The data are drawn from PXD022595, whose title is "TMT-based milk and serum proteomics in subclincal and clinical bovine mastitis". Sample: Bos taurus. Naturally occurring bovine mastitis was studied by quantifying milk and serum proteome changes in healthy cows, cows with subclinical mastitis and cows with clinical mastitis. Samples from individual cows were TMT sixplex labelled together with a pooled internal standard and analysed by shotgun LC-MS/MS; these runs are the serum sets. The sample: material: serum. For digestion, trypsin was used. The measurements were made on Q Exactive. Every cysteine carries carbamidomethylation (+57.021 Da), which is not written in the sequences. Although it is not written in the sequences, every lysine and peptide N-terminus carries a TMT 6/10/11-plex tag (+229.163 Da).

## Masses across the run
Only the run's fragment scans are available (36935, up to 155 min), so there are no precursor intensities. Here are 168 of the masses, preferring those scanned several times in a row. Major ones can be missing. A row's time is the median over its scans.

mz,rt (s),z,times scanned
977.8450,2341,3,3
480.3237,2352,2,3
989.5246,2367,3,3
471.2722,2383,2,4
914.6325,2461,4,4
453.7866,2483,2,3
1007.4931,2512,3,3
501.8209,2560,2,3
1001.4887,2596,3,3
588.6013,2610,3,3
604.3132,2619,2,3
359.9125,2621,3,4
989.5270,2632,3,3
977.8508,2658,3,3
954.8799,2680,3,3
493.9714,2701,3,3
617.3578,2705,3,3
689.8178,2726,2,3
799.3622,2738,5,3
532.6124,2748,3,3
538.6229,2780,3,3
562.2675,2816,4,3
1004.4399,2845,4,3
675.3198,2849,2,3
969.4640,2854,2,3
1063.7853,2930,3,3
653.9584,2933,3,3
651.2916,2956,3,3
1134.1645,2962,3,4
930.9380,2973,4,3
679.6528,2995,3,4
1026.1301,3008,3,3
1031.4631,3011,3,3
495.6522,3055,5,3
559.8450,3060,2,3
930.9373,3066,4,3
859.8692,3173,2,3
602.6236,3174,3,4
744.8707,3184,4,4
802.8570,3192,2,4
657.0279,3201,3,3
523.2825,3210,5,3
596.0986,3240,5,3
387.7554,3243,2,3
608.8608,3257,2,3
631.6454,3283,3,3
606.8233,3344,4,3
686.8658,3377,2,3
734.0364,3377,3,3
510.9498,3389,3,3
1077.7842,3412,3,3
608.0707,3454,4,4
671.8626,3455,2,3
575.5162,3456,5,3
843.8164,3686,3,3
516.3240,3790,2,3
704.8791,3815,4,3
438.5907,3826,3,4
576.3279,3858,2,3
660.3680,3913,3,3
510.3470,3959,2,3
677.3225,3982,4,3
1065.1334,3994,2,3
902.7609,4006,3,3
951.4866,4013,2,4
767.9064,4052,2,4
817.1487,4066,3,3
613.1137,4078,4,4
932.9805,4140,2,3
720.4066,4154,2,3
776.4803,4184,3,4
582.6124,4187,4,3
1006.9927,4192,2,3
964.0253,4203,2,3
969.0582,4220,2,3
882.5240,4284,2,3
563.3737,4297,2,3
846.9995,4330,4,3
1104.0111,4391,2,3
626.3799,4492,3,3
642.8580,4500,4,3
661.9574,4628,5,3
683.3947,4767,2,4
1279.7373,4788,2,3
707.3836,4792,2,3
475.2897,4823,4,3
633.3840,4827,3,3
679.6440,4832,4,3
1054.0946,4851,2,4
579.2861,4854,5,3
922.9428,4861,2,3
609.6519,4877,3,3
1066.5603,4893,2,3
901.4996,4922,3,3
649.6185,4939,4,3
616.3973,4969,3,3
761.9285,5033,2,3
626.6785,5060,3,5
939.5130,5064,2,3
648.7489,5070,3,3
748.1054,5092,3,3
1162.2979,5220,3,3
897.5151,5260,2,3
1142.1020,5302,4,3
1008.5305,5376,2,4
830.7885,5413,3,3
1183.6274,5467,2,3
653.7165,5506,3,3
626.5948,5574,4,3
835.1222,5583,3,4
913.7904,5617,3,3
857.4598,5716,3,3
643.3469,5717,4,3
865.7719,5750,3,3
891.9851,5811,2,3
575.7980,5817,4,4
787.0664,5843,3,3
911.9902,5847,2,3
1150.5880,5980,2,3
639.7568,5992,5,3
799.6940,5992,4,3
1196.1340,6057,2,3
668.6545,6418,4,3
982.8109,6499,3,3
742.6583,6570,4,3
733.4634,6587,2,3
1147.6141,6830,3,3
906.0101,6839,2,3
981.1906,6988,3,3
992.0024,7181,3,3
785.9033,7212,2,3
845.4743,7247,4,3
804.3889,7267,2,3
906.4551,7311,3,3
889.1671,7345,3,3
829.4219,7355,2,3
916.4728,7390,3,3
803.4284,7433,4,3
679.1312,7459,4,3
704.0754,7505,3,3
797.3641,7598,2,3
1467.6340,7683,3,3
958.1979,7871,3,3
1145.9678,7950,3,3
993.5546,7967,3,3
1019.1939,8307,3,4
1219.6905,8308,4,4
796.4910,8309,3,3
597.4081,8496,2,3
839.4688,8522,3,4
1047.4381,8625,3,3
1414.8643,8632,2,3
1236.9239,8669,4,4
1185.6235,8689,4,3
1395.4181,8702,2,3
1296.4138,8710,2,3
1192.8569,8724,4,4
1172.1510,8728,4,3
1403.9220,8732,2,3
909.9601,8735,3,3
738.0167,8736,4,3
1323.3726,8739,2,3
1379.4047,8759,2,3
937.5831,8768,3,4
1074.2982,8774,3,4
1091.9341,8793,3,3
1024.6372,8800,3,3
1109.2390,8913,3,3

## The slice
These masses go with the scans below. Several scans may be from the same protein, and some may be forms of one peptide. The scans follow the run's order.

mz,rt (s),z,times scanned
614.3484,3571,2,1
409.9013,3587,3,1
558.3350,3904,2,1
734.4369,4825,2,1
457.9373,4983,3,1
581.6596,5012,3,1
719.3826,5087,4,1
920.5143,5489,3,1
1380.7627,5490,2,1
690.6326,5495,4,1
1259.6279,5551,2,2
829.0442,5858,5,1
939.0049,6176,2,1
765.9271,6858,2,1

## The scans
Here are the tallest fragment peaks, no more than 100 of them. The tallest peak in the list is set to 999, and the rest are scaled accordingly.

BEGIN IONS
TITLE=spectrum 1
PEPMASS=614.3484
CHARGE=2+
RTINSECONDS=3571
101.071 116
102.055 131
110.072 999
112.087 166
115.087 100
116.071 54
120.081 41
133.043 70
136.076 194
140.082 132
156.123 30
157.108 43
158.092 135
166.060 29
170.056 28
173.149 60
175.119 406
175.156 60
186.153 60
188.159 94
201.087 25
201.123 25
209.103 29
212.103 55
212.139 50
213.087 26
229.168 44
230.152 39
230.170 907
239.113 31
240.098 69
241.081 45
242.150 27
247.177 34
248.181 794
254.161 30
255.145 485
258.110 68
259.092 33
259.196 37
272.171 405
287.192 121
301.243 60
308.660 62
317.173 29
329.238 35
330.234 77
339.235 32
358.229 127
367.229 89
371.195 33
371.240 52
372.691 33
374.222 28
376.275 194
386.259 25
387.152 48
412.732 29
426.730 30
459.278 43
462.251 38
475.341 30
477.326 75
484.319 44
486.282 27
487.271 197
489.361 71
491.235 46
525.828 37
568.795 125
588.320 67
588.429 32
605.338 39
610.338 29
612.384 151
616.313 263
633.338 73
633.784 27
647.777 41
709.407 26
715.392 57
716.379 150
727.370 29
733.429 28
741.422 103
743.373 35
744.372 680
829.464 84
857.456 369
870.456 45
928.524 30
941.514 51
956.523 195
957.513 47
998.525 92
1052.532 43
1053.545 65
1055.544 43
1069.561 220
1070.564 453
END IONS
Fragment ions: 175.12 [y1], 272.17 [y2], 371.24 [y3], 484.32 [y4], 612.38 [y5], 741.42 [y6], 287.19 [b1], 358.23 [b2], 487.27 [b3], 616.31 [b4], 744.37 [b5], 857.46 [b6], 956.52 [b7], 157.11 [y1-H2O], 158.09 [y1-NH3], 254.16 [y2-H2O], 255.15 [y2-NH3], 426.73 [y7-H2O++], 462.25 [y8-H2O++], 259.20 [a1], 330.23 [a2], 459.28 [a3], 588.32 [a4], 716.38 [a5], 829.46 [a6], 928.52 [a7], 605.34 [precursor-H2O++], 371.20 [EQL internal], 387.15 [EEQ internal], 101.07 [imm Q], 102.06 [imm E], 112.09 [imm R-NH3], 230.17 [tag ion]
Candidates:
1) GAEEQLVPR, 99%
Protein: Alpha-1B-glycoprotein (A1BG, Q2KJF1)

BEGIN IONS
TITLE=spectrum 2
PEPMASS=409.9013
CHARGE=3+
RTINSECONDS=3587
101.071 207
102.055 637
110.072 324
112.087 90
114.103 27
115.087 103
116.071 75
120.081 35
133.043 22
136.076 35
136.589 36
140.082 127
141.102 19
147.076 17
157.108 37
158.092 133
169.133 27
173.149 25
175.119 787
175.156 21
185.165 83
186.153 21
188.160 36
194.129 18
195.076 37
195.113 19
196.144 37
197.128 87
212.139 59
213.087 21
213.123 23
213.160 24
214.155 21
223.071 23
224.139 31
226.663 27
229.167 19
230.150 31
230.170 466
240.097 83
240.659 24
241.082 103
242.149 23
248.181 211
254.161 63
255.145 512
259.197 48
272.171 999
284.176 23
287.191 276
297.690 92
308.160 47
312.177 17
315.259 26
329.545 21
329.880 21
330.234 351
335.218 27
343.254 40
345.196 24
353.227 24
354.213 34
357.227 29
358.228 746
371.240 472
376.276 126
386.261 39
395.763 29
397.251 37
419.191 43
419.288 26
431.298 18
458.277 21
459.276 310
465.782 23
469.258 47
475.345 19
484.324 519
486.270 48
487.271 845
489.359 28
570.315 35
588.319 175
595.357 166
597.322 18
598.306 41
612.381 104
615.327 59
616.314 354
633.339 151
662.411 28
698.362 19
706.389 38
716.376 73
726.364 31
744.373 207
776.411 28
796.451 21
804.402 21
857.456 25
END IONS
Same neutral mass as scan 1, in a different charge state and at about the same time. Recurring here: scan 1's b4, b5, b6, y1, y2, y3, y4 and y5.
Fragment ions: 175.12 [y1], 272.17 [y2], 136.59 [y2++], 371.24 [y3], 484.32 [y4], 612.38 [y5], 287.19 [b1], 358.23 [b2], 487.27 [b3], 616.31 [b4], 744.37 [b5], 857.46 [b6], 157.11 [y1-H2O], 158.09 [y1-NH3], 254.16 [y2-H2O], 255.15 [y2-NH3], 353.23 [y3-H2O], 354.21 [y3-NH3], 595.36 [y5-NH3], 469.26 [b3-H2O], 598.31 [b4-H2O], 726.36 [b5-H2O], 259.20 [a1], 330.23 [a2], 459.28 [a3], 588.32 [a4], 716.38 [a5], 169.13 [VP-CO internal], 185.17 [LV-CO internal], 197.13 [VP internal], 213.16 [LV internal], 214.16 [QL-CO internal], 242.15 [QL internal], 101.07 [imm Q], 102.06 [imm E], 112.09 [imm R-NH3], 230.17 [tag ion]
Candidates:
1) GAEEQLVPR, 99%
Protein: Alpha-1B-glycoprotein (A1BG, Q2KJF1)

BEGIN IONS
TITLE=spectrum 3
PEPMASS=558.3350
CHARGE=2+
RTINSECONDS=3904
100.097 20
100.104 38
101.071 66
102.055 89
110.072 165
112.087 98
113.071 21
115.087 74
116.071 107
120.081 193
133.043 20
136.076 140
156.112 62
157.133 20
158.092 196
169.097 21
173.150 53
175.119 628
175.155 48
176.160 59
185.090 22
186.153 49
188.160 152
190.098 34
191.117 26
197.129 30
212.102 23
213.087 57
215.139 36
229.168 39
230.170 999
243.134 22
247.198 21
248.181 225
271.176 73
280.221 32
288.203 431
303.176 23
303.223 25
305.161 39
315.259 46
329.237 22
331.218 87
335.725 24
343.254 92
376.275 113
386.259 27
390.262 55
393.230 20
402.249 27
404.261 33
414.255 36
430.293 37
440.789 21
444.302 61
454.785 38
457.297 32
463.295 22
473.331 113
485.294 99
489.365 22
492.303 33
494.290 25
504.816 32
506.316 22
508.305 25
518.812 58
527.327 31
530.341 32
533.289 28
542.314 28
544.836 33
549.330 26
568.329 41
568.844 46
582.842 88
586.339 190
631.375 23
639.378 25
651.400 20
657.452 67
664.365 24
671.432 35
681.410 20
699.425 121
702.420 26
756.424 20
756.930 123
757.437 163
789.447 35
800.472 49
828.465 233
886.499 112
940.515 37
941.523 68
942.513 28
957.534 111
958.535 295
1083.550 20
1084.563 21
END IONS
Fragment ions: 175.12 [y1], 288.20 [y2], 631.38 [y5], 702.42 [y6], 789.45 [y7], 414.26 [b2], 485.29 [b3], 586.34 [b4], 699.43 [b5], 828.47 [b6], 158.09 [y1-NH3], 271.18 [y2-NH3], 568.33 [b4-H2O], 681.41 [b5-H2O], 386.26 [a2], 457.30 [a3], 671.43 [a5], 800.47 [a6], 549.33 [precursor-H2O++], 102.06 [imm E], 112.09 [imm R-NH3], 230.17 [tag ion]
Candidates:
1) PSATLELR, 99%
Protein: Alpha-1B-glycoprotein (A1BG, Q2KJF1)

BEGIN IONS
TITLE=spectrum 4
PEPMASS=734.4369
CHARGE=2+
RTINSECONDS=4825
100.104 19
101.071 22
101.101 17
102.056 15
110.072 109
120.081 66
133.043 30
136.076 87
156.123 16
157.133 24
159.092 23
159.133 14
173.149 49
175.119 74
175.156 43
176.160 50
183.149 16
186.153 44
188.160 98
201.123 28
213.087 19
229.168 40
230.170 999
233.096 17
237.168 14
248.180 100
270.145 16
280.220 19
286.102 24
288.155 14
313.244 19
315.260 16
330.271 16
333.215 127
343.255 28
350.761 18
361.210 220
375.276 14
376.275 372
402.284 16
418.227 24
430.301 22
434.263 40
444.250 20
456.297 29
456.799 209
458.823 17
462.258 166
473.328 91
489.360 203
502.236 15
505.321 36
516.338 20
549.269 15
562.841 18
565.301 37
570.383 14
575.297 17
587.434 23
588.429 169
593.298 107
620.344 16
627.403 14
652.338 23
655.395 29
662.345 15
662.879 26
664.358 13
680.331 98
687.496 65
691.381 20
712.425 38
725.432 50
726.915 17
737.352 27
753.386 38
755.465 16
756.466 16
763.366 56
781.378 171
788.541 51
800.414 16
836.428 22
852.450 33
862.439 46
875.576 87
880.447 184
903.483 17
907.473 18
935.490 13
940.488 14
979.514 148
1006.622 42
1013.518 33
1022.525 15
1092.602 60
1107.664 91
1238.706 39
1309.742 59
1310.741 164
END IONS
Fragment ions: 376.28 [y1], 489.36 [y2], 588.43 [y3], 687.50 [y4], 788.54 [y5], 875.58 [y6], 1006.62 [y7], 1107.66 [y8], 361.21 [b1], 462.26 [b2], 593.30 [b3], 680.33 [b4], 781.38 [b5], 880.45 [b6], 979.51 [b7], 1092.60 [b8], 444.25 [b2-H2O], 763.37 [b5-H2O], 862.44 [b6-H2O], 333.22 [a1], 434.26 [a2], 565.30 [a3], 652.34 [a4], 753.39 [a5], 852.45 [a6], 725.43 [precursor-H2O++], 201.12 [TV internal], 233.10 [TM internal], 270.15 [STV-H2O internal], 288.16 [STV internal], 230.17 [tag ion]
Candidates:
1) MTMSTVVLK, 99%
Protein: a variant or close relative of Protein AMBP (AMBP, P00978)

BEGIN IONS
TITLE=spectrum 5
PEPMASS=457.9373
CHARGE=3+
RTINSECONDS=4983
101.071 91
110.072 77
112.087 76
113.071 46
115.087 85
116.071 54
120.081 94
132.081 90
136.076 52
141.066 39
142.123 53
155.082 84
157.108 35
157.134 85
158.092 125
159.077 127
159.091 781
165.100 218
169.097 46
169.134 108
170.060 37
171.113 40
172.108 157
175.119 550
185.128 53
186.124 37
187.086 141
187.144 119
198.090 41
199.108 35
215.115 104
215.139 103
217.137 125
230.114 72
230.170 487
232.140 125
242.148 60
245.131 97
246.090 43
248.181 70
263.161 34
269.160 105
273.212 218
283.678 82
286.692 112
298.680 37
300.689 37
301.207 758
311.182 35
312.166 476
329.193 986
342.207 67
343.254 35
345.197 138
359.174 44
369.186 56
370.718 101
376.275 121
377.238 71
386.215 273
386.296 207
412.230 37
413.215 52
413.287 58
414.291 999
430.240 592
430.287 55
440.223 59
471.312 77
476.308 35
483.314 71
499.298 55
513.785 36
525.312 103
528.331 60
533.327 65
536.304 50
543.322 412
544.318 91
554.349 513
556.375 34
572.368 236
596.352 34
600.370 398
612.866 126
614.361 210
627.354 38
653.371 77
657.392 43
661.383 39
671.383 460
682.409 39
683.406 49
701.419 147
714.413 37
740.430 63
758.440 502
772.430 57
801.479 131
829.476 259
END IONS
Fragment ions: 175.12 [y1], 232.14 [y2], 329.19 [y3], 165.10 [y3++], 430.24 [y4], 543.32 [y5], 614.36 [y6], 671.38 [y7], 772.43 [y8], 536.30 [y10++], 301.21 [b1], 414.29 [b2], 600.37 [b3], 701.42 [b4], 758.44 [b5], 829.48 [b6], 157.11 [y1-H2O], 158.09 [y1-NH3], 215.12 [y2-NH3], 311.18 [y3-H2O], 312.17 [y3-NH3], 412.23 [y4-H2O], 413.22 [y4-NH3], 525.31 [y5-H2O], 263.16 [y5-H2O++], 596.35 [y6-H2O], 298.68 [y6-H2O++], 653.37 [y7-H2O], 683.41 [b4-H2O], 740.43 [b5-H2O], 273.21 [a1], 386.30 [a2], 801.48 [a6], 141.07 [TG-H2O internal], 155.08 [PG internal], 157.13 [AL-CO internal], 159.08 [TG internal], 171.11 [TP-CO internal], 185.13 [AL internal], 187.14 [LT-CO internal], 199.11 [TP internal], 215.14 [LT internal], 230.11 [TGA internal], 242.15 [GAL internal], 112.09 [imm R-NH3], 159.09 [imm W], 230.17 [tag ion]
Candidates:
1) ALWTGALTPGR, 99%
Protein: Alpha-1B-glycoprotein (A1BG, Q2KJF1)

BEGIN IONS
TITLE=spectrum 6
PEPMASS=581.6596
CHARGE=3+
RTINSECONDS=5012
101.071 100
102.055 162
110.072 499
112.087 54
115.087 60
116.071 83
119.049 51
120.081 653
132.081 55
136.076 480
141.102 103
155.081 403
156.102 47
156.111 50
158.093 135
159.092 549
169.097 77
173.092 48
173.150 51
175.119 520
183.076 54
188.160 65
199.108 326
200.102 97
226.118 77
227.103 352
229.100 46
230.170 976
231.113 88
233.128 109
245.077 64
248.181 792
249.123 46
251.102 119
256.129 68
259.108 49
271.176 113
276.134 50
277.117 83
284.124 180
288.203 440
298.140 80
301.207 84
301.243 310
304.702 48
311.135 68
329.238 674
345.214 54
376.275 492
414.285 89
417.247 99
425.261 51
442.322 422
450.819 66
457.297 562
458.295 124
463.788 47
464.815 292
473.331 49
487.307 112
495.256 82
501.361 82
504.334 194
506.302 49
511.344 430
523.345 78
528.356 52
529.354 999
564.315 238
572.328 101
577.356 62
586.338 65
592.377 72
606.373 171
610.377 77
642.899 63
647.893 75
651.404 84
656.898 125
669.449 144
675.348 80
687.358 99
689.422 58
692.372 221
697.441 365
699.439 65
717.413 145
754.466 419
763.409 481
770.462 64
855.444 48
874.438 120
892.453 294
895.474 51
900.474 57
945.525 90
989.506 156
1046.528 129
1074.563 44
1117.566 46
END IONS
Fragment ions: 175.12 [y1], 288.20 [y2], 417.25 [y3], 564.32 [y4], 692.37 [y5], 763.41 [y6], 892.45 [y7], 989.51 [y8], 495.26 [y8++], 1046.53 [y9], 1117.57 [y10], 329.24 [b1], 442.32 [b2], 529.35 [b3], 697.44 [b5], 754.47 [b6], 158.09 [y1-NH3], 271.18 [y2-NH3], 675.35 [y5-NH3], 874.44 [y7-H2O], 511.34 [b3-H2O], 301.24 [a1], 501.36 [a3], 669.45 [a5], 141.10 [PA-CO internal], 155.08 [GP internal], 169.10 [PA internal], 199.11 [PE-CO internal], 200.10 [AQ internal], 226.12 [PAG internal], 227.10 [PE internal], 249.12 [FE-CO internal], 256.13 [SPA internal], 259.11 [FE-H2O internal], 276.13 [QF internal], 277.12 [FE internal], 284.12 [GPE internal], 298.14 [PEA internal], 101.07 [imm Q], 102.06 [imm E], 112.09 [imm R-NH3], 120.08 [imm F], 230.17 [tag ion]
Candidates:
1) VLSPAGPEAQFELR, 99%
Protein: Alpha-1B-glycoprotein (A1BG, Q2KJF1)

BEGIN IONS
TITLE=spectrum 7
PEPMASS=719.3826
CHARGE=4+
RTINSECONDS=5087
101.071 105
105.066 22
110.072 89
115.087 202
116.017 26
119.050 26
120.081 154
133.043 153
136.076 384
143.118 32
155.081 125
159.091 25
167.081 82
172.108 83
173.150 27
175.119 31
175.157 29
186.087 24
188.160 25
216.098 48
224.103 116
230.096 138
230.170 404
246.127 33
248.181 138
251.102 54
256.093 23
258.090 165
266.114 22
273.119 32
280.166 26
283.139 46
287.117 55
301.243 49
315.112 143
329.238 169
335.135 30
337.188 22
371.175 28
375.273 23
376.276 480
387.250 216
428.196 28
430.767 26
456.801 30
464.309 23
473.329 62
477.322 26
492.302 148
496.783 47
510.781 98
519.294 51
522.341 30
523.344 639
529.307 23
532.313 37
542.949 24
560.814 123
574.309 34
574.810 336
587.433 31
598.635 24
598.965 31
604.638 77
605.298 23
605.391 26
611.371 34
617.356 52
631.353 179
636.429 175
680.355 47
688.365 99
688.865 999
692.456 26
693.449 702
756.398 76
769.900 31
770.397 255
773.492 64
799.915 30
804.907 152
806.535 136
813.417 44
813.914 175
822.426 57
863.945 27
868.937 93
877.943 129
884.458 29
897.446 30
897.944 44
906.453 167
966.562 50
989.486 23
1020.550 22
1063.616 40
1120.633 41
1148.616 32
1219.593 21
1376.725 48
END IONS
Fragment ions: 376.28 [y1], 523.34 [y2], 636.43 [y3], 693.45 [y4], 806.54 [y5], 966.56 [y6], 1063.62 [y7], 532.31 [y7++], 1120.63 [y8], 587.43 [b1], 773.49 [b3], 387.25 [b3++], 430.77 [b4++], 1020.55 [b5], 510.78 [b5++], 1148.62 [b6], 574.81 [b6++], 631.35 [b7++], 1376.73 [b8], 688.87 [b8++], 770.40 [b9++], 813.91 [b10++], 877.94 [b11++], 906.45 [b12++], 680.36 [b8-NH3++], 804.91 [b10-H2O++], 868.94 [b11-H2O++], 897.45 [b12-H2O++], 897.94 [b12-NH3++], 155.08 [GP internal], 186.09 [QG internal], 216.10 [SQ internal], 230.10 [PC-CO internal], 251.10 [YS internal], 258.09 [PC internal], 273.12 [SQG internal], 283.14 [QGP internal], 315.11 [GPC internal], 371.18 [PCL internal], 428.20 [GPCL internal], 101.07 [imm Q], 120.08 [imm F], 133.04 [imm C(cam)], 136.08 [imm Y], 230.17 [tag ion]
Candidates:
1) KADSCQLDYSQGPCLGLFK, 99%
Protein: Protein AMBP (AMBP, P00978)

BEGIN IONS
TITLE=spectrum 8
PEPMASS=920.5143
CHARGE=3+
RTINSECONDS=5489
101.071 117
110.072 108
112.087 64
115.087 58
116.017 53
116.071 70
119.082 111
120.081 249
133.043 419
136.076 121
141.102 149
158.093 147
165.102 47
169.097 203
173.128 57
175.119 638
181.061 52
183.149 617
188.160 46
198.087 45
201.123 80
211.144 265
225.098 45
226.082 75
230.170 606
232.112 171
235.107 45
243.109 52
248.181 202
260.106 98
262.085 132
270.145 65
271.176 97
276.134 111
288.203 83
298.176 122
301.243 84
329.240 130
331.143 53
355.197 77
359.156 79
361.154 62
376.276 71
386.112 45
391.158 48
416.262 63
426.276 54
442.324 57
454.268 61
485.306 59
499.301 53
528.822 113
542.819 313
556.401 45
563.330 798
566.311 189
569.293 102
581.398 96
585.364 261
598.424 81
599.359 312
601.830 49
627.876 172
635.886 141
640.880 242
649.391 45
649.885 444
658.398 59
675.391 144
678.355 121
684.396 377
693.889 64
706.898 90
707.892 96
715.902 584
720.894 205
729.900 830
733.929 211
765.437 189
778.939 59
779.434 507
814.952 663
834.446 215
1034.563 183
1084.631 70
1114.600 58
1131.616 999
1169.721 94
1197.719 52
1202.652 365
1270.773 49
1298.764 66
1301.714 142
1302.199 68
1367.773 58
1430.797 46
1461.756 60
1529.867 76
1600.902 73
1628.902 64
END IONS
Fragment ions: 175.12 [y1], 288.20 [y2], 416.26 [y3], 563.33 [y4], 678.36 [y5], 834.45 [y7], 1034.56 [y9], 1131.62 [y10], 566.31 [y10++], 1202.65 [y11], 601.83 [y11++], 1301.71 [y12], 1461.76 [y13], 329.24 [b1], 442.32 [b2], 598.42 [b3], 499.30 [b8++], 1084.63 [b9], 542.82 [b9++], 1197.72 [b10], 599.36 [b10++], 1298.76 [b11], 649.89 [b11++], 729.90 [b12++], 779.43 [b13++], 1628.90 [b14], 814.95 [b14++], 158.09 [y1-NH3], 271.18 [y2-NH3], 581.40 [b3-NH3], 640.88 [b11-H2O++], 720.89 [b12-H2O++], 301.24 [a1], 1169.72 [a10], 1270.77 [a11], 1600.90 [a14], 141.10 [AP-CO internal], 169.10 [AP internal], 173.13 [SL-CO internal], 183.15 [PL-CO internal], 201.12 [SL internal], 211.14 [PL internal], 232.11 [CV-CO internal], 260.11 [CV internal], 262.09 [TC internal], 276.13 [FQ internal], 298.18 [PLS internal], 331.14 [CVA internal], 355.20 [PLSG internal], 359.16 [SGVD internal], 361.15 [TCV internal], 391.16 [DFQ internal], 454.27 [PLSGV internal], 569.29 [PLSGVD internal], 101.07 [imm Q], 112.09 [imm R-NH3], 120.08 [imm F], 133.04 [imm C(cam)], 230.17 [tag ion]
Candidates:
1) VLRPGSSASLTCVAPLSGVDFQLR, 90%
Protein: Alpha-1B-glycoprotein (A1BG, Q2KJF1)

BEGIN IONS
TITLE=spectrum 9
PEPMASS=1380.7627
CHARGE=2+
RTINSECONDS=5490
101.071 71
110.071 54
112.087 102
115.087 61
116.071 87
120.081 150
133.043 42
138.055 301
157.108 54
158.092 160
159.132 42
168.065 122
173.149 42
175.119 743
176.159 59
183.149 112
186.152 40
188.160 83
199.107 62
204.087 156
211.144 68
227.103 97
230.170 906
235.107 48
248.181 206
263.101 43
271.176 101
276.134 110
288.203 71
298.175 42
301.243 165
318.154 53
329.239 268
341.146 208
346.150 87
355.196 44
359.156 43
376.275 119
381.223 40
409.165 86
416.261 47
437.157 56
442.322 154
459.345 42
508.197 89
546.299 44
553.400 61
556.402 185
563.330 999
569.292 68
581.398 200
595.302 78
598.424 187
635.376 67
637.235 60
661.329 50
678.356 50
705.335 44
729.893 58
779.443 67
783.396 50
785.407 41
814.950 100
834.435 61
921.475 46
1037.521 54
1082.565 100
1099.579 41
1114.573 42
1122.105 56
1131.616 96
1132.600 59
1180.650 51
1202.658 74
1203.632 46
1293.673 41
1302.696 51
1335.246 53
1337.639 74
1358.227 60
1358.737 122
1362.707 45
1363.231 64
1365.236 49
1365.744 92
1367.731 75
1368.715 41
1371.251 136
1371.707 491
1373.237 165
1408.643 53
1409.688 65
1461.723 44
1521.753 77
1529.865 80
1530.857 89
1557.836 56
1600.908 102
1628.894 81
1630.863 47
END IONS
Fragment ions: 175.12 [y1], 288.20 [y2], 416.26 [y3], 563.33 [y4], 678.36 [y5], 834.44 [y7], 921.48 [y8], 1131.62 [y10], 1202.66 [y11], 329.24 [b1], 442.32 [b2], 598.42 [b3], 729.89 [b12++], 779.44 [b13++], 1628.89 [b14], 814.95 [b14++], 157.11 [y1-H2O], 158.09 [y1-NH3], 271.18 [y2-NH3], 546.30 [y4-NH3], 661.33 [y5-NH3], 1114.57 [y10-NH3], 581.40 [b3-NH3], 301.24 [a1], 1600.91 [a14], 1371.25 [precursor-H2O++], 298.18 [PLS internal], 355.20 [PLSG internal], 359.16 [SGVD internal], 569.29 [PLSGVD internal], 101.07 [imm Q], 112.09 [imm R-NH3], 120.08 [imm F], 133.04 [imm C(cam)], 230.17 [tag ion]
Candidates:
1) VLRPGSSASLTCVAPLSGVDFQLR at M+1, 99%
Protein: Alpha-1B-glycoprotein (A1BG, Q2KJF1)

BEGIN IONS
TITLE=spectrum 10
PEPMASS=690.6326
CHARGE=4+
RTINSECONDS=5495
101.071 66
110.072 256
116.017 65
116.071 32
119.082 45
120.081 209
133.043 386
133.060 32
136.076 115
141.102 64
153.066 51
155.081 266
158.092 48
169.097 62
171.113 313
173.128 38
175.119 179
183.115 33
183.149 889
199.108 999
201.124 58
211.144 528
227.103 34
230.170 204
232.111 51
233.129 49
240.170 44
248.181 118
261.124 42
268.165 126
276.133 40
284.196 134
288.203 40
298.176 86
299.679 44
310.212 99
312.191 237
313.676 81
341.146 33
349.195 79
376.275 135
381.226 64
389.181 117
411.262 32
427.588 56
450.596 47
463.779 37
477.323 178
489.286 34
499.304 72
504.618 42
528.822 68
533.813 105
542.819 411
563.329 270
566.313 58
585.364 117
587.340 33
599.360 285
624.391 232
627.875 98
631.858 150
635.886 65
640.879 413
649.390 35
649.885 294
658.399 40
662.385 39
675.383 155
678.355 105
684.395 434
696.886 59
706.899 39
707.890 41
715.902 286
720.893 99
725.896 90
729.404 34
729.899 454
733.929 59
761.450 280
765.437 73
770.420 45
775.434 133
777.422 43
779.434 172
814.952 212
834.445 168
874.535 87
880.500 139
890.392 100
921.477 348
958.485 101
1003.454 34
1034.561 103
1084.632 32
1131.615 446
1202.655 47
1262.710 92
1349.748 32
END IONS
Same neutral mass as scan 8, in a different charge state and at about the same time. Recurring here: scan 8's y2, y4, y5, y7, y9, y10, y10++ and y11.
Fragment ions: 175.12 [y1], 288.20 [y2], 563.33 [y4], 678.36 [y5], 777.42 [y6], 834.45 [y7], 921.48 [y8], 1034.56 [y9], 1131.62 [y10], 566.31 [y10++], 1202.66 [y11], 463.78 [b7++], 499.30 [b8++], 1084.63 [b9], 542.82 [b9++], 599.36 [b10++], 649.89 [b11++], 729.90 [b12++], 779.43 [b13++], 814.95 [b14++], 158.09 [y1-NH3], 411.26 [b6-H2O++], 533.81 [b9-H2O++], 640.88 [b11-H2O++], 720.89 [b12-H2O++], 268.17 [VAP internal], 298.18 [PLS internal], 101.07 [imm Q], 120.08 [imm F], 133.04 [imm C(cam)], 230.17 [tag ion]
Candidates:
1) VLRPGSSASLTCVAPLSGVDFQLR, 99%
Protein: Alpha-1B-glycoprotein (A1BG, Q2KJF1)

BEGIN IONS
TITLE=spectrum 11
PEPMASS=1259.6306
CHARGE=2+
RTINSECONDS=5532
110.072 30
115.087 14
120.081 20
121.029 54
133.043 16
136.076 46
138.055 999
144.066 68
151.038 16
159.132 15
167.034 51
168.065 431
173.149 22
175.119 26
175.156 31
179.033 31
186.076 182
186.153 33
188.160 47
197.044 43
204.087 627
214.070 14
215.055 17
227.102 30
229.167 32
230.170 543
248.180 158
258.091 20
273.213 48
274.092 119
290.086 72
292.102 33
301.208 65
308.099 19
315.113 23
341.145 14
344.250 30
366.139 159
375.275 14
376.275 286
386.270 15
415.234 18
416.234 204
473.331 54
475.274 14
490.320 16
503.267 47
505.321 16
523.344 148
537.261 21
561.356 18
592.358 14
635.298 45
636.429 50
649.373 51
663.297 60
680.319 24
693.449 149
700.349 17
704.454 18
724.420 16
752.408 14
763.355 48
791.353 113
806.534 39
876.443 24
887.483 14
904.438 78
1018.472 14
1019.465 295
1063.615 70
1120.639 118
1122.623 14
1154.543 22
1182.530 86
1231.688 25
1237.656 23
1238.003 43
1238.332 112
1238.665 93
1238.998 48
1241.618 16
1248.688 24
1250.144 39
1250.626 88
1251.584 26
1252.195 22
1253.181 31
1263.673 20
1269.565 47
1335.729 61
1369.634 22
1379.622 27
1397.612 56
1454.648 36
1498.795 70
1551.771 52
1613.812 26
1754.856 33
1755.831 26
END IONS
Fragment ions: 376.28 [y1], 523.34 [y2], 636.43 [y3], 693.45 [y4], 806.53 [y5], 1063.62 [y7], 1120.64 [y8], 1248.69 [y9], 1335.73 [y10], 1498.80 [y11], 1613.81 [y12], 301.21 [b1], 416.23 [b2], 503.27 [b3], 663.30 [b4], 791.35 [b5], 904.44 [b6], 1019.47 [b7], 1182.53 [b8], 1269.57 [b9], 1397.61 [b10], 1454.65 [b11], 1379.62 [b10-H2O], 273.21 [a1], 475.27 [a3], 635.30 [a4], 763.36 [a5], 876.44 [a6], 1369.63 [a10], 1250.63 [precursor-NH3++], 315.11 [GPC internal], 120.08 [imm F], 133.04 [imm C(cam)], 136.08 [imm Y], 230.17 [tag ion]
Candidates:
1) ADSCQLDYSQGPCLGLFK at M+1, 99%
Protein: Protein AMBP (AMBP, P00978)

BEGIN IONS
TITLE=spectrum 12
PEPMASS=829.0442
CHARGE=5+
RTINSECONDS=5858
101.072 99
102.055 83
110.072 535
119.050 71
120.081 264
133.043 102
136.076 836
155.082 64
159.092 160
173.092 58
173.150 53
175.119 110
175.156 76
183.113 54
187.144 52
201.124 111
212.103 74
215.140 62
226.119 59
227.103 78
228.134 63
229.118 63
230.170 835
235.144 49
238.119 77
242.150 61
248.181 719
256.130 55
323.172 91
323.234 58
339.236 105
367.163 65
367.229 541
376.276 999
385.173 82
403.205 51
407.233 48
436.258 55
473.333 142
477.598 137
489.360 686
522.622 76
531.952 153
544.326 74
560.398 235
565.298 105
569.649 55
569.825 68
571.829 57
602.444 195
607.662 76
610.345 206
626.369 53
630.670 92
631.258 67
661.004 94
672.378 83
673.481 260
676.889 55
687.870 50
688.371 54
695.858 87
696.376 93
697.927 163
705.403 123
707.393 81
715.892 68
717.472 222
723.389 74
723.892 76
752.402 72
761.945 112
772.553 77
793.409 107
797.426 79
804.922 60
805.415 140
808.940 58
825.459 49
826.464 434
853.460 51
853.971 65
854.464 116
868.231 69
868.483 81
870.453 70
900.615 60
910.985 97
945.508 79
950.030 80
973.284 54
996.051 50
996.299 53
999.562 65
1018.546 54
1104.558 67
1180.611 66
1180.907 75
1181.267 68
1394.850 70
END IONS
Fragment ions: 376.28 [y1], 489.36 [y2], 602.44 [y3], 717.47 [y4], 1394.85 [y10], 697.93 [y10++], 950.03 [y14++], 999.56 [y15++], 367.23 [b1], 403.21 [b5++], 610.35 [b7++], 407.23 [b7+++], 715.89 [b9++], 477.60 [b9+++], 797.43 [b10++], 531.95 [b10+++], 853.97 [b11++], 569.65 [b11+++], 910.99 [b12++], 607.66 [b12+++], 661.00 [b13+++], 1104.56 [b24+++], 339.24 [a1], 201.12 [ID-CO internal], 212.10 [PN internal], 226.12 [PQ internal], 227.10 [PE internal], 228.13 [LN internal], 229.12 [ID internal], 242.15 [QI internal], 323.17 [PPQ internal], 436.26 [PPQI internal], 565.30 [PPQIE internal], 853.46 [PPEDGK internal], 101.07 [imm Q], 102.06 [imm E], 110.07 [imm H], 120.08 [imm F], 133.04 [imm C(cam)], 136.08 [imm Y], 230.17 [tag ion]
Candidates:
1) HPPEDGKPNYLNCYVYGFHPPQIEIDLLK, 99%
Protein: Beta-2-microglobulin (B2M, P01888)

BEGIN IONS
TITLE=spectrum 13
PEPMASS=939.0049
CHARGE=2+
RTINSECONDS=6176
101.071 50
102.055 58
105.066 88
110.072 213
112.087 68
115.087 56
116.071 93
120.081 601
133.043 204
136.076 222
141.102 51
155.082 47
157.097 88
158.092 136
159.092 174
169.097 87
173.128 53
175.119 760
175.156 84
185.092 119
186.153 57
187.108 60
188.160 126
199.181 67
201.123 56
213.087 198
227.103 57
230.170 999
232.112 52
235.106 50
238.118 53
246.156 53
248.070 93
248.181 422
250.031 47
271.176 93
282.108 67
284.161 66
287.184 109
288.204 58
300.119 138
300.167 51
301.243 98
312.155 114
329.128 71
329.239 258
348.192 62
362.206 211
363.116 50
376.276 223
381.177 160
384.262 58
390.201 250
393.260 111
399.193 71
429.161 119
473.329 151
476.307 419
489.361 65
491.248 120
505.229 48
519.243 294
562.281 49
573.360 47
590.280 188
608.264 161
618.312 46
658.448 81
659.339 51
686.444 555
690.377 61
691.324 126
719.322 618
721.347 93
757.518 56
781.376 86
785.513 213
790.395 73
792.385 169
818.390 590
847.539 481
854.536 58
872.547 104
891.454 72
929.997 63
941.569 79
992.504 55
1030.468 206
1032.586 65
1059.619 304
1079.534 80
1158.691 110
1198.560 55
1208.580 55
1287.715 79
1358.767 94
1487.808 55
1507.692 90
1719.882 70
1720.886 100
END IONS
Fragment ions: 175.12 [y1], 288.20 [y2], 847.54 [y7], 1059.62 [y9], 1158.69 [y10], 1358.77 [y12], 1487.81 [y13], 390.20 [b1], 519.24 [b2], 590.28 [b3], 719.32 [b4], 818.39 [b5], 1030.47 [b7], 158.09 [y1-NH3], 271.18 [y2-NH3], 384.26 [y3-NH3], 1198.56 [b9-H2O], 362.21 [a1], 491.25 [a2], 562.28 [a3], 691.32 [a4], 790.40 [a5], 930.00 [precursor-H2O++], 312.16 [VPD internal], 348.19 [SFL internal], 659.34 [PDVSFL internal], 102.06 [imm E], 112.09 [imm R-NH3], 120.08 [imm F], 133.04 [imm C(cam)], 230.17 [tag ion]
Candidates:
1) CEAEVPDVSFLLLR, 99%
Protein: Alpha-1B-glycoprotein (A1BG, Q2KJF1)

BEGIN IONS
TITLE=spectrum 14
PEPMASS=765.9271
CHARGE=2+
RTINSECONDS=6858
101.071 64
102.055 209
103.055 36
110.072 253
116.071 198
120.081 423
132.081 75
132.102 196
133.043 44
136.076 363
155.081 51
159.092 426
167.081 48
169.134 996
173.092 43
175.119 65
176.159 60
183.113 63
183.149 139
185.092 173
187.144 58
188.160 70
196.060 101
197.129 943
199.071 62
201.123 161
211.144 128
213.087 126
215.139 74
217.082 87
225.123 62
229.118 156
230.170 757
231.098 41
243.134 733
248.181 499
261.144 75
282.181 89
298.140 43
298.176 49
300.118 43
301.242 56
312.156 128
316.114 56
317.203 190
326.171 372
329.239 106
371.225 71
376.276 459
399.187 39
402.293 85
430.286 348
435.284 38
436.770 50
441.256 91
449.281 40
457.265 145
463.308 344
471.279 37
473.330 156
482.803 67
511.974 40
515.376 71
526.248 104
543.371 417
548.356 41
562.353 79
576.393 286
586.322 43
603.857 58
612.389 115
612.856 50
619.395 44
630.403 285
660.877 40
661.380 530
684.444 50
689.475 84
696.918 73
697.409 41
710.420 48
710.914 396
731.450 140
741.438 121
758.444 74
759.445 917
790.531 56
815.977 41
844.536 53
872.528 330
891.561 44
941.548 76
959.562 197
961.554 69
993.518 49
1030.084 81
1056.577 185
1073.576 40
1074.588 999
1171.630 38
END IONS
Fragment ions: 132.10 [y1], 261.14 [y2], 457.27 [y4], 317.20 [b1], 430.29 [b2], 543.37 [b3], 630.40 [b4], 759.45 [b5], 872.53 [b6], 959.56 [b7], 1074.59 [b8], 1171.63 [b9], 243.13 [y2-H2O], 612.39 [b4-H2O], 741.44 [b5-H2O], 941.55 [b7-H2O], 1056.58 [b8-H2O], 402.29 [a2], 515.38 [a3], 731.45 [a5], 844.54 [a6], 300.12 [SDP internal], 312.16 [DPV internal], 326.17 [PVE internal], 399.19 [SDPV internal], 102.06 [imm E], 230.17 [tag ion]
Candidates:
1) SLLSELSDPVEL, 99%
Protein: Alpha-1B-glycoprotein (A1BG, Q2KJF1)

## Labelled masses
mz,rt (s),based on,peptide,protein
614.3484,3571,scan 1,GAEEQLVPR,A1BG
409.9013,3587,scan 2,GAEEQLVPR,A1BG
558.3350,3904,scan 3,PSATLELR,A1BG
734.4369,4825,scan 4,MTMSTVVLK,a variant or close relative of AMBP
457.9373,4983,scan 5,ALWTGALTPGR,A1BG
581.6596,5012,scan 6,VLSPAGPEAQFELR,A1BG
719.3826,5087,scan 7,KADSCQLDYSQGPCLGLFK,AMBP
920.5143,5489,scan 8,VLRPGSSASLTCVAPLSGVDFQLR,A1BG
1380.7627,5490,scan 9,VLRPGSSASLTCVAPLSGVDFQLR at M+1,A1BG
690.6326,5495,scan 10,VLRPGSSASLTCVAPLSGVDFQLR,A1BG
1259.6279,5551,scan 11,ADSCQLDYSQGPCLGLFK at M+1,AMBP
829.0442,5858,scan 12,HPPEDGKPNYLNCYVYGFHPPQIEIDLLK,B2M
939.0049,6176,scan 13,CEAEVPDVSFLLLR,A1BG
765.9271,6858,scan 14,SLLSELSDPVEL,A1BG

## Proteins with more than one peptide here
- Scans 1, 2, 3, 5, 6, 8, 9, 10, 13 and 14: 7 peptides of Alpha-1B-glycoprotein (A1BG, Q2KJF1). These scans cover residues 224-247, 249-257, 357-370, 396-403, 415-425, 431-444 and 487-498 of its 503 residues.
- Scans 4, 7 and 11: 3 peptides of Protein AMBP (AMBP, P00978) or of its close relatives.